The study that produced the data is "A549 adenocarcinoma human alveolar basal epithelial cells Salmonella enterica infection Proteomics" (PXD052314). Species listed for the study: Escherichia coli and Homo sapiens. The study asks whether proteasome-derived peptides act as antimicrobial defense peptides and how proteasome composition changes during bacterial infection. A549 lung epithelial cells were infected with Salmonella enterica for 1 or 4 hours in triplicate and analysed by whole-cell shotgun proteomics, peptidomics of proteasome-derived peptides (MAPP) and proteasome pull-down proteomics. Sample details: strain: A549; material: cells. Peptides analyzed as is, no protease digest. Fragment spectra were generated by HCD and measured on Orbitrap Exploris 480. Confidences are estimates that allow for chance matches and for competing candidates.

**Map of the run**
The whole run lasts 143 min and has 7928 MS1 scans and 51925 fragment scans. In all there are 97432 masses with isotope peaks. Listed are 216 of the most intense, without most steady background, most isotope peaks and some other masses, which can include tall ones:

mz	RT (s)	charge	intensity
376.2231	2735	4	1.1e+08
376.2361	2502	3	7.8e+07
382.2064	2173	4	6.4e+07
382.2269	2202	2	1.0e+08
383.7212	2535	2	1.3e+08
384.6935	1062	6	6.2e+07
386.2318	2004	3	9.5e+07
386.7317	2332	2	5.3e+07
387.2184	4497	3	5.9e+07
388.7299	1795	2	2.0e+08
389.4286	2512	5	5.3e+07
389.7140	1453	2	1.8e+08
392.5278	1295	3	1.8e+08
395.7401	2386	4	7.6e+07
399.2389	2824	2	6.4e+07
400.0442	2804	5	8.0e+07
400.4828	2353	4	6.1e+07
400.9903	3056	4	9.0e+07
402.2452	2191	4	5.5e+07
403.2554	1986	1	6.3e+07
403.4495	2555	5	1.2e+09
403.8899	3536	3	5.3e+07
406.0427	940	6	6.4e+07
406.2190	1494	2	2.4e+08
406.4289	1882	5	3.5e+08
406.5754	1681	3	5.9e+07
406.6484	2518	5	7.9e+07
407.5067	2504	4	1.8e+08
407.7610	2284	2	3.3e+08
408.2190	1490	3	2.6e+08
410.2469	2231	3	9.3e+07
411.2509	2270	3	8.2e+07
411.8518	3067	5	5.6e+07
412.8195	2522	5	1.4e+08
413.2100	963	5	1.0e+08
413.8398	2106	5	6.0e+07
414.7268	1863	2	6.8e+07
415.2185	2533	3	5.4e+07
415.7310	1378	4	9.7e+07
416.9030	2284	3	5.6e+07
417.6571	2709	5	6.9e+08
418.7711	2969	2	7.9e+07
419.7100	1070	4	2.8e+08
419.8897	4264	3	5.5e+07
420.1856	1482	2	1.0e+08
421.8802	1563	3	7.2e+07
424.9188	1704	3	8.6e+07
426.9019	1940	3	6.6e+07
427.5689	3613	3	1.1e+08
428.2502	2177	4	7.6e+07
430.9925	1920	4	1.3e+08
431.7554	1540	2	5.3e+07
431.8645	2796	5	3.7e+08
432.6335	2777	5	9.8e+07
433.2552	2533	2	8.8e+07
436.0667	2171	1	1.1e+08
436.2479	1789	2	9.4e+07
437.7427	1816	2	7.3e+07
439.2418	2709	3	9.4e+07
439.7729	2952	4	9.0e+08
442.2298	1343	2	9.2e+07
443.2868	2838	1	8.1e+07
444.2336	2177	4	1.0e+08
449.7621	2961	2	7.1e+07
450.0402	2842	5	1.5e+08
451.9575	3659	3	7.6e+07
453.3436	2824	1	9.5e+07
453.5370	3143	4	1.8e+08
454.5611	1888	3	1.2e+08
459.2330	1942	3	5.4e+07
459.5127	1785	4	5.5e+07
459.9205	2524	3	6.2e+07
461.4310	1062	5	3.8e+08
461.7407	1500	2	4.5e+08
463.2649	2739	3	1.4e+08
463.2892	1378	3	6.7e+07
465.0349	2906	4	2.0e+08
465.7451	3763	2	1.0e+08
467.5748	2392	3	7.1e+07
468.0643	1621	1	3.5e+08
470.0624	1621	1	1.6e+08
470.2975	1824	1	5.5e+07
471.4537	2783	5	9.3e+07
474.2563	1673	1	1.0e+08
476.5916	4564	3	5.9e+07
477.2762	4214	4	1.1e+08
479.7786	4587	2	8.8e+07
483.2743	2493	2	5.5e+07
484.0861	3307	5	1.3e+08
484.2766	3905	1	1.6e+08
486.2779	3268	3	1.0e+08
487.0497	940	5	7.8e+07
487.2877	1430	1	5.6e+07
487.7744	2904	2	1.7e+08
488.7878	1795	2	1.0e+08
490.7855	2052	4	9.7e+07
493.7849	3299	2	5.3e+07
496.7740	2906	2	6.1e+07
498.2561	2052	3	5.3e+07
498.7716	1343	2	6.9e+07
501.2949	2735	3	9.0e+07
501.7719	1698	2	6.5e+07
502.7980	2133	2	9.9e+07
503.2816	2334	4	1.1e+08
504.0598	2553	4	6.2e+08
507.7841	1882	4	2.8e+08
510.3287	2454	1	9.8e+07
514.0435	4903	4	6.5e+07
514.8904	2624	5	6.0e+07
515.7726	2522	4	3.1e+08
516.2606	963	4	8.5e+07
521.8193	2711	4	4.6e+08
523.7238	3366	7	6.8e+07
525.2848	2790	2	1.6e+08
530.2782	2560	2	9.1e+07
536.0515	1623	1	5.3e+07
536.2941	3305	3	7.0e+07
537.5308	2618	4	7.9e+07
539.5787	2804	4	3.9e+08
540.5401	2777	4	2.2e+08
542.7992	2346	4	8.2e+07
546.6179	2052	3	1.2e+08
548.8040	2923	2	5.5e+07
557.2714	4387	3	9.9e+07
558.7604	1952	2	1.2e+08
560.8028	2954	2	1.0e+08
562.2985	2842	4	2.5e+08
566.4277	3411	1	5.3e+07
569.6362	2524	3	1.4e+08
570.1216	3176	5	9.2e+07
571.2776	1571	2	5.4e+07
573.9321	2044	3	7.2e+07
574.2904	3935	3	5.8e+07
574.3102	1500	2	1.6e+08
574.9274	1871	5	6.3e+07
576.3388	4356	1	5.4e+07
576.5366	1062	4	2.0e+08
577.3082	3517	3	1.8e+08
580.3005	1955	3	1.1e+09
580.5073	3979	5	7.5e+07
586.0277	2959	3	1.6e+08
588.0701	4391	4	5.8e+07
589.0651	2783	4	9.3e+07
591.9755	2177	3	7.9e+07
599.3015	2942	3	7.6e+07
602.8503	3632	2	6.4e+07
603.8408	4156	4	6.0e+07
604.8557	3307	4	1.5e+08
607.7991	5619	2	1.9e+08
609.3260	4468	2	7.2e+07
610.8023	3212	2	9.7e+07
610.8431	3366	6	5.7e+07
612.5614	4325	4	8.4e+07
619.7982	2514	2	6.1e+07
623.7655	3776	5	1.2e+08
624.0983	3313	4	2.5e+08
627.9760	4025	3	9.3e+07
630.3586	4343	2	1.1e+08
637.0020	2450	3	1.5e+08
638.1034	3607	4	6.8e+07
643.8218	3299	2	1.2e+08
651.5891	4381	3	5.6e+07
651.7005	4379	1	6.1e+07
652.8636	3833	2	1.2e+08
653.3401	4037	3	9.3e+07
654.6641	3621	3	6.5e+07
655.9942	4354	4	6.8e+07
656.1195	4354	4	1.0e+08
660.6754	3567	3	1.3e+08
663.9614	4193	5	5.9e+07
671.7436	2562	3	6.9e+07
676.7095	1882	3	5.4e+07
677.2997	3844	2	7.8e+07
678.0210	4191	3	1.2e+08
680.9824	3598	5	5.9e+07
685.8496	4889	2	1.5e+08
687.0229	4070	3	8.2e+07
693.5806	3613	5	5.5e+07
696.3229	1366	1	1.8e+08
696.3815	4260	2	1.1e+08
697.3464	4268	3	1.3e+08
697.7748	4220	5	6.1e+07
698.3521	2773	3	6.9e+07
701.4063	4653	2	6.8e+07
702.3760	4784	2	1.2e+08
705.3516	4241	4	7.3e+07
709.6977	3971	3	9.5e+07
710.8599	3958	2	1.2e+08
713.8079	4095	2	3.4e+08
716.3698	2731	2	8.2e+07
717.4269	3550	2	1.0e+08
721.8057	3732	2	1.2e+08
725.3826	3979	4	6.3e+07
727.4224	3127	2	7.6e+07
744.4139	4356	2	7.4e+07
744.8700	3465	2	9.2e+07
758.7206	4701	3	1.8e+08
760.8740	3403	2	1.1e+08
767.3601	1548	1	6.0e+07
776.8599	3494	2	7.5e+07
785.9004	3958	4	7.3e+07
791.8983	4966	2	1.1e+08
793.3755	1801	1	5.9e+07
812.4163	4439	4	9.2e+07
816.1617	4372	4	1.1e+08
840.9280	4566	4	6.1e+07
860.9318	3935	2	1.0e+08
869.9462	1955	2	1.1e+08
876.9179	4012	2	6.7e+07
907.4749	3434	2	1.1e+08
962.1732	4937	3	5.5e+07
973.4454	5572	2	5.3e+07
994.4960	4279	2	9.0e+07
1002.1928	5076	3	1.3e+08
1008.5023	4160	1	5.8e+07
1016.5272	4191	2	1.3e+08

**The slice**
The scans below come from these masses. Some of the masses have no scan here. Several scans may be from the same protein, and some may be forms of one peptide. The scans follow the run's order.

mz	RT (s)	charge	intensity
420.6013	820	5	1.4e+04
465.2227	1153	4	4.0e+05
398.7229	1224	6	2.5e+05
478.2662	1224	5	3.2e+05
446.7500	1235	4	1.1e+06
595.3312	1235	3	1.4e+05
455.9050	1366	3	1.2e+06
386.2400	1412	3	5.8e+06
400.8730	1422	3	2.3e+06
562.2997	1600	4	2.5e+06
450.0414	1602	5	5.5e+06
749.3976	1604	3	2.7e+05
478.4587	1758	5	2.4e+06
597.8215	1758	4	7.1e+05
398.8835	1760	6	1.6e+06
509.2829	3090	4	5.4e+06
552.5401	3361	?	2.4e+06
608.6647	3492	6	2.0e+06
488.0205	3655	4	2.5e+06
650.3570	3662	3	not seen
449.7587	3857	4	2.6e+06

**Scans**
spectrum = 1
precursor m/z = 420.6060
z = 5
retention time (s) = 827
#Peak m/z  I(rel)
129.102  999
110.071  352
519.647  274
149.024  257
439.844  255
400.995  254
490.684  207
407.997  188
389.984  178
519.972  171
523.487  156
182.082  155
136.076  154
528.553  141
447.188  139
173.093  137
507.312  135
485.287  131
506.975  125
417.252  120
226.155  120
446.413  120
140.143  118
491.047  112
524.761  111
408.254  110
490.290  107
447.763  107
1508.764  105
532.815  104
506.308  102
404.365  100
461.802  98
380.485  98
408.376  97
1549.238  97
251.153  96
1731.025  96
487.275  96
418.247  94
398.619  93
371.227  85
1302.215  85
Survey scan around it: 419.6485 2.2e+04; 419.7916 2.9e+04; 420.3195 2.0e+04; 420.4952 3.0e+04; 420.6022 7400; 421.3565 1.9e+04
Suggested sequence: no confident match

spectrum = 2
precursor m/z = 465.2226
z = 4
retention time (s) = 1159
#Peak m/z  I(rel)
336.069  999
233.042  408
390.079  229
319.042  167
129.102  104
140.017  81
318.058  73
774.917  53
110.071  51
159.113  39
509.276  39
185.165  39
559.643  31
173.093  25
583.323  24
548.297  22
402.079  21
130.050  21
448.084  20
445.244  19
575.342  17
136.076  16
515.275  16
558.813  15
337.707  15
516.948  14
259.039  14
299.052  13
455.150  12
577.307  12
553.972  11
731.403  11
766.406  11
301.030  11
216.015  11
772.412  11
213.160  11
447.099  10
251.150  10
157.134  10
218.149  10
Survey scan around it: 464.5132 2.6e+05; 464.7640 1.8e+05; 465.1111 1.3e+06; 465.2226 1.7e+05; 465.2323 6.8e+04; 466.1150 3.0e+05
Suggested sequence: HSDDEGTVLDDSRARGK
Match probability: 0.90
Source protein: AH receptor-interacting protein (AIP, O00170)
Explained peaks: 337.707 (y_6²⁺) | 509.276 (y_9²⁺) | 558.813 (y_10²⁺) | 455.150 (b_4) | 129.102 (y_1-H2O) | 772.412 (y_7-NH3) | 110.071 (immonium H)

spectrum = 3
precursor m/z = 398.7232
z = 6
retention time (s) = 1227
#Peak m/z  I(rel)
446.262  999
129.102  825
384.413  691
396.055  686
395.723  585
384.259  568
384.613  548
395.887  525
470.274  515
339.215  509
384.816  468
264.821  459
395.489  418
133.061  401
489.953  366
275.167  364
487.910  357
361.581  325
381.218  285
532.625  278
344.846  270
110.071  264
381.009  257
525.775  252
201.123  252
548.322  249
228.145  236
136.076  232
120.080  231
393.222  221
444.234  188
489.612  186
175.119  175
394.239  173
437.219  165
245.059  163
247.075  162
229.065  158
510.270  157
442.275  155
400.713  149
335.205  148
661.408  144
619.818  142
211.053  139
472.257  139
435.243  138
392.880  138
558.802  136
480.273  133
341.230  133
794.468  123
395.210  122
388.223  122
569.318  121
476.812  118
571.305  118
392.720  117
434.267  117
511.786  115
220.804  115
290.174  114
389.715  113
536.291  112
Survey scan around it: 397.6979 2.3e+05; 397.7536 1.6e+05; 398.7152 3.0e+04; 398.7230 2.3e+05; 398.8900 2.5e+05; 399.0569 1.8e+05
Suggested sequence: RALEARIRQKDEEDKARFR
Match probability: 0.99
Source protein: AH receptor-interacting protein (AIP, O00170)
Explained peaks: 175.119 (y_1) | 275.167 (y_4²⁺) | 339.215 (y_5²⁺) | 264.821 (y_6³⁺) | 525.775 (y_8²⁺) | 228.145 (b_2) | 341.230 (b_3) | 470.274 (b_4) | 489.612 (b_12³⁺) | 532.625 (b_13³⁺) | 442.275 (a_4) | 395.723 (parent-H2O⁶⁺) | 395.887 (parent-NH3⁶⁺) | 120.080 (immonium F) | 396.055 (parent-NH3⁶⁺ 13C)

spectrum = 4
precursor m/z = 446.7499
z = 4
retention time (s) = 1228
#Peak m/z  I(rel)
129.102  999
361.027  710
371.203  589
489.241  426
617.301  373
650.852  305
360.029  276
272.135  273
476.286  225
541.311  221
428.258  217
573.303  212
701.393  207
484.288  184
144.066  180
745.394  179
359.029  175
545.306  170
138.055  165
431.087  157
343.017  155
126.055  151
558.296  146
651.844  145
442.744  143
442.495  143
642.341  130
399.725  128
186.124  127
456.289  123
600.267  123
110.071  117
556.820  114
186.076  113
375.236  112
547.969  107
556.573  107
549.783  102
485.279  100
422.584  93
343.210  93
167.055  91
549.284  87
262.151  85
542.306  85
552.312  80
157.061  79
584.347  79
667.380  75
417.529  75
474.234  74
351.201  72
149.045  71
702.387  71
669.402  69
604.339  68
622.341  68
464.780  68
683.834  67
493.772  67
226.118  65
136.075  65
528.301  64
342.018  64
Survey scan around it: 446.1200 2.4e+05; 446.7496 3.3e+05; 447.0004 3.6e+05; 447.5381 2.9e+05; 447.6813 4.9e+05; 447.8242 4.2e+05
Suggested sequence: RDVIGKELQKQGRQE
Match probability: 0.99
Source protein: Xaa-Pro aminopeptidase 1 (XPNPEP1, Q9NQW7)
Explained peaks: 489.241 (y_4) | 617.301 (y_5) | 745.394 (y_6) | 493.772 (y_8²⁺) | 558.296 (y_9²⁺) | 622.341 (y_10²⁺) | 650.852 (y_11²⁺) | 272.135 (b_2) | 371.203 (b_3) | 484.288 (b_4) | 541.311 (b_5) | 669.402 (b_6) | 399.725 (b_7²⁺) | 584.347 (b_10²⁺) | 549.284 (y_9-H2O²⁺) | 549.783 (y_9-NH3²⁺) | 642.341 (y_11-NH3²⁺) | 262.151 (b_5-H2O²⁺) | 343.210 (a_3) | 442.495 (parent-NH3⁴⁺) | 442.744 (parent-NH3⁴⁺ 13C)

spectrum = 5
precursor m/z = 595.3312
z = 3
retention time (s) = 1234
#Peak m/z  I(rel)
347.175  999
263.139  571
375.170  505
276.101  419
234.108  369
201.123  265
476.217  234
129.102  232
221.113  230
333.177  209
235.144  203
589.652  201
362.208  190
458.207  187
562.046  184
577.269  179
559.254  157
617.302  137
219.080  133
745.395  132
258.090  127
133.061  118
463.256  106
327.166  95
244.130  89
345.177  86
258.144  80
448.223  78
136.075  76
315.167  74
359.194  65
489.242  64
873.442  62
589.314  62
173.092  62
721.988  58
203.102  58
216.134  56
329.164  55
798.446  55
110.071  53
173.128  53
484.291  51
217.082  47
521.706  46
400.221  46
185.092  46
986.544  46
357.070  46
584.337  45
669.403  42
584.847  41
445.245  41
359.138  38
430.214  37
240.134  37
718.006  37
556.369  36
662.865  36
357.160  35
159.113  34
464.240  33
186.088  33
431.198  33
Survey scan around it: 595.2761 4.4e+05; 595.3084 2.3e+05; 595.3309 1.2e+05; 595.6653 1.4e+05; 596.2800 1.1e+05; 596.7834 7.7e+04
Same neutral mass as scan 4, in a different charge state and at about the same time. The peaks in common include that scan's b_4, b_6, b_10²⁺, y_4, y_5 and y_6.
Suggested sequence: RDVIGKELQKQGRQE
Match probability: 0.90
Source protein: Xaa-Pro aminopeptidase 1 (XPNPEP1, Q9NQW7)
Explained peaks: 489.242 (y_4) | 617.302 (y_5) | 745.395 (y_6) | 873.442 (y_7) | 986.544 (y_8) | 484.291 (b_4) | 669.403 (b_6) | 798.446 (b_7) | 584.337 (b_10²⁺) | 589.652 (parent-NH3³⁺)

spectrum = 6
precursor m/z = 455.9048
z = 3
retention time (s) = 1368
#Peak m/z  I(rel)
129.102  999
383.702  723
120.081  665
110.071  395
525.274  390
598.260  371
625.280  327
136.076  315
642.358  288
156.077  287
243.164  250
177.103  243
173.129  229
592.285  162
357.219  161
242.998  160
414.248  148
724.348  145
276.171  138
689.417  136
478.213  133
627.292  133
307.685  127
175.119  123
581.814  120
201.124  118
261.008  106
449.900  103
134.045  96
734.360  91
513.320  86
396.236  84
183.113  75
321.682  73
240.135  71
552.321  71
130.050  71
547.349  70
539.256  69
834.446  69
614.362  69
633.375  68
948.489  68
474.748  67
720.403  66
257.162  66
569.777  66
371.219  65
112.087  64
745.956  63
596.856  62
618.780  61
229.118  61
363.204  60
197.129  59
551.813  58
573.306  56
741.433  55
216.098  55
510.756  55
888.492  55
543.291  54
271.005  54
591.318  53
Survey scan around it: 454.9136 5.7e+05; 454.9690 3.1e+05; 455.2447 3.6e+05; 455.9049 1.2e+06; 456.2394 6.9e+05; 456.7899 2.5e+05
Suggested sequence: RKEVEVFKSED
Match probability: 0.99
Source protein: PDZ domain-containing protein GIPC1 (GIPC1, O14908)
Explained peaks: 134.045 (y_1) | 478.213 (y_4) | 625.280 (y_5) | 724.348 (y_6) | 414.248 (b_3) | 513.320 (b_4) | 257.162 (b_4²⁺) | 642.358 (b_5) | 321.682 (b_5²⁺) | 741.433 (b_6) | 371.219 (b_6²⁺) | 888.492 (b_7) | 552.321 (b_9²⁺) | 396.236 (b_3-H2O) | 614.362 (a_5) | 449.900 (parent-H2O³⁺) | 363.204 (internal-FKS) | 112.087 (immonium R-NH3) | 120.081 (immonium F)

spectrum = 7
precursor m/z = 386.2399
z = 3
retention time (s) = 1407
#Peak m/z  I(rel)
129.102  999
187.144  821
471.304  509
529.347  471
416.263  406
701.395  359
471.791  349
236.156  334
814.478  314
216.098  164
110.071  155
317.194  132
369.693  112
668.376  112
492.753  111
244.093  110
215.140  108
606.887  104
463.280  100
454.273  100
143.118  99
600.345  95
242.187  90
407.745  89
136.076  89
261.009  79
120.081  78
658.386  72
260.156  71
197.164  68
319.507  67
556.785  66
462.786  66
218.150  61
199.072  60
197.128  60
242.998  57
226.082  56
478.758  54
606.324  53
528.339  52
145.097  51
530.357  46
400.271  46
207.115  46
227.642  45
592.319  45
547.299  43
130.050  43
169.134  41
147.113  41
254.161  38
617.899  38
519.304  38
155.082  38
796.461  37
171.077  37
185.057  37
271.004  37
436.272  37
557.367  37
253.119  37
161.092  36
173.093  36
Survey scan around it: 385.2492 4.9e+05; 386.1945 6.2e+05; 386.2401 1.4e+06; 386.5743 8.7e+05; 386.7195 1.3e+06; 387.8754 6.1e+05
Suggested sequence: TLKLTEPRKA
Match probability: 0.99
Source protein: PDZ domain-containing protein GIPC1 (GIPC1, O14908)
Explained peaks: 218.150 (y_2) | 471.304 (y_4) | 236.156 (y_4²⁺) | 600.345 (y_5) | 701.395 (y_6) | 814.478 (y_7) | 407.745 (y_7²⁺) | 471.791 (y_8²⁺) | 215.140 (b_2) | 557.367 (b_5) | 454.273 (y_4-NH3) | 227.642 (y_4-NH3²⁺) | 796.461 (y_7-H2O) | 462.786 (y_8-H2O²⁺) | 463.280 (y_8-NH3²⁺) | 197.128 (b_2-H2O) | 187.144 (a_2) | 242.187 (internal-LK) | 254.161 (internal-PR)

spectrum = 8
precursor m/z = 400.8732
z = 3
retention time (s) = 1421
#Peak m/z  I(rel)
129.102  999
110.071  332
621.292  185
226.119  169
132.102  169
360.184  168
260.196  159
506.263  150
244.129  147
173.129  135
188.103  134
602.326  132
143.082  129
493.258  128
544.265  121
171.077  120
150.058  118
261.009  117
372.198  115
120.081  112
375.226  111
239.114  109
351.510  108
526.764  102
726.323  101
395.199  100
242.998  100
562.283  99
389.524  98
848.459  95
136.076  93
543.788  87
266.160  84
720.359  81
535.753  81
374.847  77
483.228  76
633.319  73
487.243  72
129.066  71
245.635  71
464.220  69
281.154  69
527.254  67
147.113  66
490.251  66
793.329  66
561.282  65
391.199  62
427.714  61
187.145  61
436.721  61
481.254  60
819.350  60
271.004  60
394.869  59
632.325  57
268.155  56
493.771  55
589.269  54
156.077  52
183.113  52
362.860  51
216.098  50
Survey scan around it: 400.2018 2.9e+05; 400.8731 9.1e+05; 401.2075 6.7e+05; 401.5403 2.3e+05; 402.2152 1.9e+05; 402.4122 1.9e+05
Suggested sequence: NTHKVDMDKL
Match probability: 0.99
Source protein: PDZ domain-containing protein GIPC1 (GIPC1, O14908)
Explained peaks: 132.102 (y_1) | 260.196 (y_2) | 375.226 (y_3) | 506.263 (y_4) | 621.292 (y_5) | 720.359 (y_6) | 848.459 (y_7) | 493.258 (y_8²⁺) | 543.788 (y_9²⁺) | 362.860 (y_9³⁺) | 216.098 (b_2) | 481.254 (b_4) | 464.220 (b_4-NH3) | 188.103 (a_2) | 394.869 (parent-H2O³⁺) | 395.199 (parent-NH3³⁺) | 110.071 (immonium H)

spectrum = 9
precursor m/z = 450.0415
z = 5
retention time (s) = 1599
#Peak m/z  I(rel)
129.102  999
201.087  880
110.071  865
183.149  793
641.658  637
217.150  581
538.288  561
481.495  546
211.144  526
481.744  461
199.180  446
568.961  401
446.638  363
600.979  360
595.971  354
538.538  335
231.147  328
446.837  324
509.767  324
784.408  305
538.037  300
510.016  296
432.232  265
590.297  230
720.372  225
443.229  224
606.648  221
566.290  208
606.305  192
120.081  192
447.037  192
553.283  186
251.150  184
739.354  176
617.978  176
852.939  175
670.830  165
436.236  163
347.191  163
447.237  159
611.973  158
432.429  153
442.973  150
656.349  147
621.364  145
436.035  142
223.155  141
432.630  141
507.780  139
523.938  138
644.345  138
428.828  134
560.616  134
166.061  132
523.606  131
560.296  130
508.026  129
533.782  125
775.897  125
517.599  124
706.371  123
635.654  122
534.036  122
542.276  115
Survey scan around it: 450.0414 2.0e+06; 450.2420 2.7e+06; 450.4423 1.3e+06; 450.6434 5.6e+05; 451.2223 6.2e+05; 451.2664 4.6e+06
Suggested sequence: PLIHQEGNRLYREGHVKEA
Match probability: 0.90
Source protein: AH receptor-interacting protein (AIP, O00170)
Explained peaks: 347.191 (y_3) | 553.283 (y_14³⁺) | 595.971 (y_15³⁺) | 641.658 (y_16³⁺) | 211.144 (b_2) | 231.147 (b_4²⁺) | 600.979 (b_15³⁺) | 201.087 (y_2-H2O) | 566.290 (y_5-NH3) | 183.149 (a_2) | 446.638 (parent-NH3⁵⁺) | 110.071 (immonium H) | 446.837 (parent-NH3⁵⁺ 13C) | 447.037 (parent-NH3⁵⁺ 13C2) | 447.237 (parent-NH3⁵⁺ 13C3)

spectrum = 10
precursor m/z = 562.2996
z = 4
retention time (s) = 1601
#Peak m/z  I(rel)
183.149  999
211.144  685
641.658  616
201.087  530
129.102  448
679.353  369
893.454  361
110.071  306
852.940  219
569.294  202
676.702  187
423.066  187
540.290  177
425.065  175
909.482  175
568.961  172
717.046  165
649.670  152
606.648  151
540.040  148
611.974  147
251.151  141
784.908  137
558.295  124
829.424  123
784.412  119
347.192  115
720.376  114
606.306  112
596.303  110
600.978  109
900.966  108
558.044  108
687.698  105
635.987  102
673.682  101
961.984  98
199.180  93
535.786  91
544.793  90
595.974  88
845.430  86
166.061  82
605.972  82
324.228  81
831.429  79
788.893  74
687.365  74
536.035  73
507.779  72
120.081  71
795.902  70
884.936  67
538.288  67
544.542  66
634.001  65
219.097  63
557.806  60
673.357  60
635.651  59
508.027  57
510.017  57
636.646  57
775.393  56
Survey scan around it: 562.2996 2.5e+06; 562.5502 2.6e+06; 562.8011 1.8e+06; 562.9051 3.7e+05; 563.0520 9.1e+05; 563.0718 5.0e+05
Same neutral mass as scan 9, at another charge and at about the same time. Shared peaks include that scan's b_2, b_15³⁺, y_3, y_15³⁺ and y_16³⁺.
Suggested sequence: PLIHQEGNRLYREGHVKEA
Match probability: 0.90
Source protein: AH receptor-interacting protein (AIP, O00170)
Explained peaks: 219.097 (y_2) | 347.192 (y_3) | 829.424 (y_14²⁺) | 893.454 (y_15²⁺) | 595.974 (y_15³⁺) | 961.984 (y_16²⁺) | 641.658 (y_16³⁺) | 679.353 (y_17³⁺) | 717.046 (y_18³⁺) | 211.144 (b_2) | 324.228 (b_3) | 900.966 (b_15²⁺) | 600.978 (b_15³⁺) | 634.001 (b_16³⁺) | 676.702 (b_17³⁺) | 201.087 (y_2-H2O) | 884.936 (y_15-NH3²⁺) | 183.149 (a_2) | 558.044 (parent-NH3⁴⁺) | 251.151 (internal-IH) | 110.071 (immonium H) | 558.295 (parent-NH3⁴⁺ 13C)

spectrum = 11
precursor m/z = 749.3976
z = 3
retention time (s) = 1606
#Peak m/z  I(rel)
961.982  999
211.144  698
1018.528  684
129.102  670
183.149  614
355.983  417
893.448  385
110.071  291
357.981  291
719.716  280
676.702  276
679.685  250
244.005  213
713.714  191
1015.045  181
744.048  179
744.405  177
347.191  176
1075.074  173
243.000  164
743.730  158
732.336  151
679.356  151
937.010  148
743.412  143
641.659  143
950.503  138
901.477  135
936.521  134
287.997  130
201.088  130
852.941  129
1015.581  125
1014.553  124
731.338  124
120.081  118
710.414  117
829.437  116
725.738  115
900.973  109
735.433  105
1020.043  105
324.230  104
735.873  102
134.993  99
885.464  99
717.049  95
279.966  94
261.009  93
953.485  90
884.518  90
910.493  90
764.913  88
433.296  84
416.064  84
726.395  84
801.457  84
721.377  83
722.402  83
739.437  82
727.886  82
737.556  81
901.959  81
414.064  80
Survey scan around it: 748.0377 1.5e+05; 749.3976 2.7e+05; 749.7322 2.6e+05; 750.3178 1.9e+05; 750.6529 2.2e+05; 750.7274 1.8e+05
The same neutral mass as scan 9, at another charge and at about the same time. The peaks in common include scan 9's b_2, y_3 and y_16³⁺.
Suggested sequence: PLIHQEGNRLYREGHVKEA
Match probability: 0.99
Source protein: AH receptor-interacting protein (AIP, O00170)
Explained peaks: 347.191 (y_3) | 764.913 (y_13²⁺) | 829.437 (y_14²⁺) | 893.448 (y_15²⁺) | 961.982 (y_16²⁺) | 641.659 (y_16³⁺) | 1018.528 (y_17²⁺) | 679.356 (y_17³⁺) | 1075.074 (y_18²⁺) | 717.049 (y_18³⁺) | 211.144 (b_2) | 324.230 (b_3) | 900.973 (b_15²⁺) | 950.503 (b_16²⁺) | 1014.553 (b_17²⁺) | 201.088 (y_2-H2O) | 727.886 (y_12-NH3²⁺) | 953.485 (y_16-NH3²⁺) | 183.149 (a_2) | 743.730 (parent-NH3³⁺) | 110.071 (immonium H) | 679.685 (y_17³⁺ 13C) | 901.477 (b_15²⁺ 13C)

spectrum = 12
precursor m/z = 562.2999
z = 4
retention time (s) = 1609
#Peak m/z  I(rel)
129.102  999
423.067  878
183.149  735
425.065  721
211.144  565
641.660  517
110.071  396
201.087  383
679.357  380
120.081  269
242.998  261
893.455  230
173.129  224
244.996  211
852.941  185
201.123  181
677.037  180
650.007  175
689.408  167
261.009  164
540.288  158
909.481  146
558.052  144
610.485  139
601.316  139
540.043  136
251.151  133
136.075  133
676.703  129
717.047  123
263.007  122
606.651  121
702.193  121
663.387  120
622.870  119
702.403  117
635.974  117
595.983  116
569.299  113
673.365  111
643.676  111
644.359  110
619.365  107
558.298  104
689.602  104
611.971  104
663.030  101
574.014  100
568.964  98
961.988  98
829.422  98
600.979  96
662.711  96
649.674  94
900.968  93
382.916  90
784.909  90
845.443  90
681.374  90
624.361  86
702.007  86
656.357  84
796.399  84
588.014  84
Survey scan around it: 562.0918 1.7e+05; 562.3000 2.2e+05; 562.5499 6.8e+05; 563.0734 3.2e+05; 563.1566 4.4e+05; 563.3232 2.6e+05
Same neutral mass as scan 11, in a different charge state and at about the same time. Shared peaks include that scan's b_2, b_15²⁺, y_14²⁺, y_15²⁺, y_16²⁺, y_16³⁺, y_17³⁺ and y_18³⁺.
Suggested sequence: PLIHQEGNRLYREGHVKEA
Match probability: 0.90
Source protein: AH receptor-interacting protein (AIP, O00170)
Explained peaks: 601.316 (y_10²⁺) | 829.422 (y_14²⁺) | 893.455 (y_15²⁺) | 961.988 (y_16²⁺) | 641.660 (y_16³⁺) | 679.357 (y_17³⁺) | 717.047 (y_18³⁺) | 211.144 (b_2) | 900.968 (b_15²⁺) | 600.979 (b_15³⁺) | 676.703 (b_17³⁺) | 201.087 (y_2-H2O) | 183.149 (a_2) | 558.052 (parent-NH3⁴⁺) | 110.071 (immonium H) | 136.075 (immonium Y) | 558.298 (parent-NH3⁴⁺ 13C) | 677.037 (b_17³⁺ 13C)

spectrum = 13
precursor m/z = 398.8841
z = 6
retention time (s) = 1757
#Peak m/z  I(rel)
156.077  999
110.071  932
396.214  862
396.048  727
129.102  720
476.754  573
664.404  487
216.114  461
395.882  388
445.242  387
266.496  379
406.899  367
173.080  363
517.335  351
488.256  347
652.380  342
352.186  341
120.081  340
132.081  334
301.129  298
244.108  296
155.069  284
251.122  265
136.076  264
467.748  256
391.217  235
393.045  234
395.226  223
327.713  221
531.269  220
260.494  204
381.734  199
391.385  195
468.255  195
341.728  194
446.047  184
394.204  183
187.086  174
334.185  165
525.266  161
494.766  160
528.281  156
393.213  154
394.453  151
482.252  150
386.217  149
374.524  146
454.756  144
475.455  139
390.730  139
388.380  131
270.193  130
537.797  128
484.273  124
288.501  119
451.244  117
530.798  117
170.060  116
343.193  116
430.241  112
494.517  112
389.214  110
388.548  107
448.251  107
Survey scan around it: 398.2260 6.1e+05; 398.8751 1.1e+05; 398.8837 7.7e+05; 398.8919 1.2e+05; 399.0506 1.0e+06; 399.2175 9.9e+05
Suggested sequence: RIRQKDEEDKARFRGIFSH
Match probability: 0.90
Source protein: AH receptor-interacting protein (AIP, O00170)
Explained peaks: 156.077 (y_1) | 406.899 (y_10³⁺) | 445.242 (y_11³⁺) | 488.256 (y_12³⁺) | 531.269 (y_13³⁺) | 270.193 (b_2) | 341.728 (b_5²⁺) | 266.496 (b_6³⁺) | 528.281 (b_8²⁺) | 390.730 (b_6-NH3²⁺) | 454.756 (b_7-H2O²⁺) | 395.882 (parent-H2O⁶⁺) | 396.048 (parent-NH3⁶⁺) | 110.071 (immonium H) | 120.081 (immonium F) | 396.214 (parent-NH3⁶⁺ 13C)

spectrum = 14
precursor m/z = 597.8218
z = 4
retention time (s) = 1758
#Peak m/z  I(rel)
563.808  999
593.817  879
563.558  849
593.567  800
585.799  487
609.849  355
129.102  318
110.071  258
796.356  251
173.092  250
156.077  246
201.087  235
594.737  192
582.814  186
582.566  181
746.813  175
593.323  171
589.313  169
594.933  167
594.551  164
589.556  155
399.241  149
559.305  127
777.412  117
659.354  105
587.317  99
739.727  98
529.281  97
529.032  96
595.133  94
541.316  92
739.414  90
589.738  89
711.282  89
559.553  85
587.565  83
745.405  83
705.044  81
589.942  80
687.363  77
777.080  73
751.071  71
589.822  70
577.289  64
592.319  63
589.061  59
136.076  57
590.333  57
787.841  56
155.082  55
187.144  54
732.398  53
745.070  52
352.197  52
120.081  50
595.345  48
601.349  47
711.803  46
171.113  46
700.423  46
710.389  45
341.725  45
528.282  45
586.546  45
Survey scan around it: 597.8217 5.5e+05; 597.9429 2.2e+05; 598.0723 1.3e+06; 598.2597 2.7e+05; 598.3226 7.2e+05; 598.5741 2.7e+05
The same neutral mass as scan 13, at another charge and at about the same time. Shared peaks include that scan's b_5²⁺, b_8²⁺ and y_1.
Suggested sequence: RIRQKDEEDKARFRGIFSH
Match probability: 0.90
Source protein: AH receptor-interacting protein (AIP, O00170)
Explained peaks: 156.077 (y_1) | 609.849 (y_10²⁺) | 341.725 (b_5²⁺) | 399.241 (b_6²⁺) | 528.282 (b_8²⁺) | 585.799 (b_9²⁺) | 745.070 (b_18³⁺) | 577.289 (b_9-NH3²⁺) | 593.323 (parent-H2O⁴⁺) | 593.567 (parent-NH3⁴⁺) | 110.071 (immonium H) | 120.081 (immonium F) | 593.817 (parent-NH3⁴⁺ 13C) | 745.405 (b_18³⁺ 13C)

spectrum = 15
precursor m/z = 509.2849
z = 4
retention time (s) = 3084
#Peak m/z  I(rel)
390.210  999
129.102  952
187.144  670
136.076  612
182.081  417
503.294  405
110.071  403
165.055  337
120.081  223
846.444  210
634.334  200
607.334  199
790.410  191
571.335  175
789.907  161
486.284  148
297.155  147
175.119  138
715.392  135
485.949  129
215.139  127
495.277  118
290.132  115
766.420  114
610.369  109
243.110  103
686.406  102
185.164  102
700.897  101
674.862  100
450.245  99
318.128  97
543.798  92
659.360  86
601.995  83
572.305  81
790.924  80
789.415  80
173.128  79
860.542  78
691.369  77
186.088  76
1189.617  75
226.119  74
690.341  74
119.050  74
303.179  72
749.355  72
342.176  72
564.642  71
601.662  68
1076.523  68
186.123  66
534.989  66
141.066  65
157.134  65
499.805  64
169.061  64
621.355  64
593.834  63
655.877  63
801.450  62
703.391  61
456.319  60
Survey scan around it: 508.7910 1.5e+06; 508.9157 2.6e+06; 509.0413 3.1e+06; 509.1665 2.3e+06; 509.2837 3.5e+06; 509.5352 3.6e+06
Relative to scan 7, the neutral mass is about 877.41 Da heavier. Shared peaks include that scan's b_2. Moved by the same mass, divided by the ion's charge: that scan's y_4²⁺ to 674.862 (y_11²⁺ here), y_7²⁺ to 846.444 (y_14²⁺ here).
Suggested sequence: TLKLTEPRKAFDMISQR
Match probability: 0.99
Source protein: PDZ domain-containing protein GIPC1 (GIPC1, O14908)
Explained peaks: 175.119 (y_1) | 303.179 (y_2) | 390.210 (y_3) | 503.294 (y_4) | 634.334 (y_5) | 749.355 (y_6) | 674.862 (y_11²⁺) | 450.245 (y_11³⁺) | 789.907 (y_13²⁺) | 846.444 (y_14²⁺) | 607.334 (y_15³⁺) | 215.139 (b_2) | 456.319 (b_4) | 686.406 (b_6) | 700.897 (b_12²⁺) | 766.420 (b_13²⁺) | 187.144 (a_2) | 715.392 (internal-PRKAFD) | 120.081 (immonium F) | 790.410 (y_13²⁺ 13C)

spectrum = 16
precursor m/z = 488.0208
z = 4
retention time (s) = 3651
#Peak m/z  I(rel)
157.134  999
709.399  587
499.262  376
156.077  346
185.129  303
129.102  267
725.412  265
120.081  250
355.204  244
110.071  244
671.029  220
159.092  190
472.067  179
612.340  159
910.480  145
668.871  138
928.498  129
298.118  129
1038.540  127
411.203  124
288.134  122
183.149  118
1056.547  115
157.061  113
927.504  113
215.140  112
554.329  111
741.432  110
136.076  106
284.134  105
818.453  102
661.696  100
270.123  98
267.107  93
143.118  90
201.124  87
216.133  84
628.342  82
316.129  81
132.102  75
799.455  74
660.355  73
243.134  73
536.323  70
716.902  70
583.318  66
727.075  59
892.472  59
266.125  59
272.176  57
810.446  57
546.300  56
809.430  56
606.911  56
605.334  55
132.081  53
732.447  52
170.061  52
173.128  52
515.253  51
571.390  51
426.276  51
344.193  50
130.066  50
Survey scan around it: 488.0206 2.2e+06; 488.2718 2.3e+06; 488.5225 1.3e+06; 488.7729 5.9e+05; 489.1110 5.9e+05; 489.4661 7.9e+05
Suggested sequence: ALEWLIRETQPISKQH
Match probability: 0.99
Source protein: Xaa-Pro aminopeptidase 1 (XPNPEP1, Q9NQW7)
Explained peaks: 156.077 (y_1) | 284.134 (y_2) | 499.262 (y_4) | 709.399 (y_6) | 355.204 (y_6²⁺) | 668.871 (y_11²⁺) | 725.412 (y_12²⁺) | 818.453 (y_13²⁺) | 185.129 (b_2) | 266.125 (y_2-H2O) | 267.107 (y_2-NH3) | 660.355 (b_11-H2O²⁺) | 716.902 (b_12-H2O²⁺) | 157.134 (a_2) | 173.128 (internal-IS-CO) | 201.124 (internal-IS) | 215.140 (internal-LE-CO) | 216.133 (internal-SK) | 243.134 (internal-LE) | 288.134 (internal-EW-CO) | 298.118 (internal-EW-H2O) | 316.129 (internal-EW) | 344.193 (internal-SKQ) | 554.329 (internal-PISKQ) | 110.071 (immonium H) | 159.092 (immonium W)

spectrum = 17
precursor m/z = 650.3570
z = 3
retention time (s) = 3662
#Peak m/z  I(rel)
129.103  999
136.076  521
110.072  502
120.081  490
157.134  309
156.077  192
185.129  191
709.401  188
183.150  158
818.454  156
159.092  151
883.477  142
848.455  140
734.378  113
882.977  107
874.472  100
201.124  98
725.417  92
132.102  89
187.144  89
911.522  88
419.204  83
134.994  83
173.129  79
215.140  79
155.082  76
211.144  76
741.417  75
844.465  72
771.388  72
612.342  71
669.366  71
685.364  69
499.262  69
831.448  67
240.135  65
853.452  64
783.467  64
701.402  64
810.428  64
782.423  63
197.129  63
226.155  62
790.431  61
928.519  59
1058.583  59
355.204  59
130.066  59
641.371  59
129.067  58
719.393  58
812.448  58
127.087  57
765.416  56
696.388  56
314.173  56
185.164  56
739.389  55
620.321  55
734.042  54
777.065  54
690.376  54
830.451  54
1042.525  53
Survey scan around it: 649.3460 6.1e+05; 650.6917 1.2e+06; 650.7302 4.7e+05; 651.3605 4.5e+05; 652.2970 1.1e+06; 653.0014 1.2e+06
The same neutral mass as scan 16, in a different charge state and at about the same time. Recurring here: that scan's b_2, y_1, y_4, y_6, y_6²⁺, y_12²⁺ and y_13²⁺.
Suggested sequence: ALEWLIRETQPISKQH
Match probability: 0.90
Source protein: Xaa-Pro aminopeptidase 1 (XPNPEP1, Q9NQW7)
Explained peaks: 156.077 (y_1) | 499.262 (y_4) | 612.342 (y_5) | 709.401 (y_6) | 355.204 (y_6²⁺) | 725.417 (y_12²⁺) | 818.454 (y_13²⁺) | 882.977 (y_14²⁺) | 185.129 (b_2) | 314.173 (b_3) | 669.366 (b_11²⁺) | 157.134 (a_2) | 110.072 (immonium H) | 159.092 (immonium W) | 883.477 (y_14²⁺ 13C)

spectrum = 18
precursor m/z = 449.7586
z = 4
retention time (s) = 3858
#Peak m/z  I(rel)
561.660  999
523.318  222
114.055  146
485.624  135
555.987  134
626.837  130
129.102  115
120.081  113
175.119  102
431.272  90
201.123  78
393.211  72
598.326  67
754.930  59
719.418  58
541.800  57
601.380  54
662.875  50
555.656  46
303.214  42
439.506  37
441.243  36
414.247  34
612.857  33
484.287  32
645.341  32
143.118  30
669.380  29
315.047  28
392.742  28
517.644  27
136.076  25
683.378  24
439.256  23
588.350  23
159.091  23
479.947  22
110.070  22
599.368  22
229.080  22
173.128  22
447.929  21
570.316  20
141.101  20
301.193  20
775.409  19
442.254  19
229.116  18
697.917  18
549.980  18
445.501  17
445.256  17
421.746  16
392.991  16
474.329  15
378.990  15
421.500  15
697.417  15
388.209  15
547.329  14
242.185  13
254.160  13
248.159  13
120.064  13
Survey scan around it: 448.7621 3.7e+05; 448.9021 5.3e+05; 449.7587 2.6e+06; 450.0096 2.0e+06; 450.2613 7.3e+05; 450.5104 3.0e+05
Suggested sequence: [Acetyl]-ADIIARLREDGIQKR
Match probability: 0.99
Source protein: AH receptor-interacting protein (AIP, O00170)
Explained peaks: 175.119 (y_1) | 303.214 (y_2) | 431.272 (y_3) | 601.380 (y_5) | 301.193 (y_5²⁺) | 447.929 (y_11³⁺) | 485.624 (y_12³⁺) | 523.318 (y_13³⁺) | 392.742 (y_13⁴⁺) | 561.660 (y_14³⁺) | 421.500 (y_14⁴⁺) | 114.055 (b_1) | 229.080 (b_2) | 598.326 (b_10²⁺) | 626.837 (b_11²⁺) | 683.378 (b_12²⁺) | 414.247 (y_3-NH3) | 662.875 (y_11-NH3²⁺) | 719.418 (y_12-NH3²⁺) | 445.256 (parent-H2O⁴⁺) | 445.501 (parent-NH3⁴⁺) | 201.123 (internal-DI-CO) | 229.116 (internal-DI) | 392.991 (y_13⁴⁺ 13C)

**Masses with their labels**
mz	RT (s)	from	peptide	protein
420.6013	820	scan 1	no label	-
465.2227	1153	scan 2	HSDDEGTVLDDSRARGK	AIP
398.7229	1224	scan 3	RALEARIRQKDEEDKARFR	AIP
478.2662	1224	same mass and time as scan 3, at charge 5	RALEARIRQKDEEDKARFR	AIP
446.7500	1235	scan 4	RDVIGKELQKQGRQE	XPNPEP1
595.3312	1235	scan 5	RDVIGKELQKQGRQE	XPNPEP1
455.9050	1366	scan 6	RKEVEVFKSED	GIPC1
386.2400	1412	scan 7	TLKLTEPRKA	GIPC1
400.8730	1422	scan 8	NTHKVDMDKL	GIPC1
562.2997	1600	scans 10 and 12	PLIHQEGNRLYREGHVKEA	AIP
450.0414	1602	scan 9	PLIHQEGNRLYREGHVKEA	AIP
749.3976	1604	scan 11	PLIHQEGNRLYREGHVKEA	AIP
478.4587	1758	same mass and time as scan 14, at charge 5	RIRQKDEEDKARFRGIFSH	AIP
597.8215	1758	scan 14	RIRQKDEEDKARFRGIFSH	AIP
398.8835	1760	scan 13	RIRQKDEEDKARFRGIFSH	AIP
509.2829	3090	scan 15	TLKLTEPRKAFDMISQR	GIPC1
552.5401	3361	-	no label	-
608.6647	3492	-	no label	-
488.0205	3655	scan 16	ALEWLIRETQPISKQH	XPNPEP1
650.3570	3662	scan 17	ALEWLIRETQPISKQH	XPNPEP1
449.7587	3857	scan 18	[Acetyl]-ADIIARLREDGIQKR	AIP

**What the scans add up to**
- Scans 2, 3, 9, 10, 11, 12, 13, 14 and 18: 5 peptides of AH receptor-interacting protein (AIP, O00170). These scans cover residues 2-16, 42-58, 180-198 and 307-330 of its 330 residues.
- Scans 4, 5, 16 and 17: 2 peptides of Xaa-Pro aminopeptidase 1 (XPNPEP1, Q9NQW7). These scans cover residues 593-623 of its 623 residues.
- Scans 6, 7, 8 and 15: 4 peptides of PDZ domain-containing protein GIPC1 (GIPC1, O14908). These scans cover residues 103-112, 131-141 and 208-224 of its 333 residues.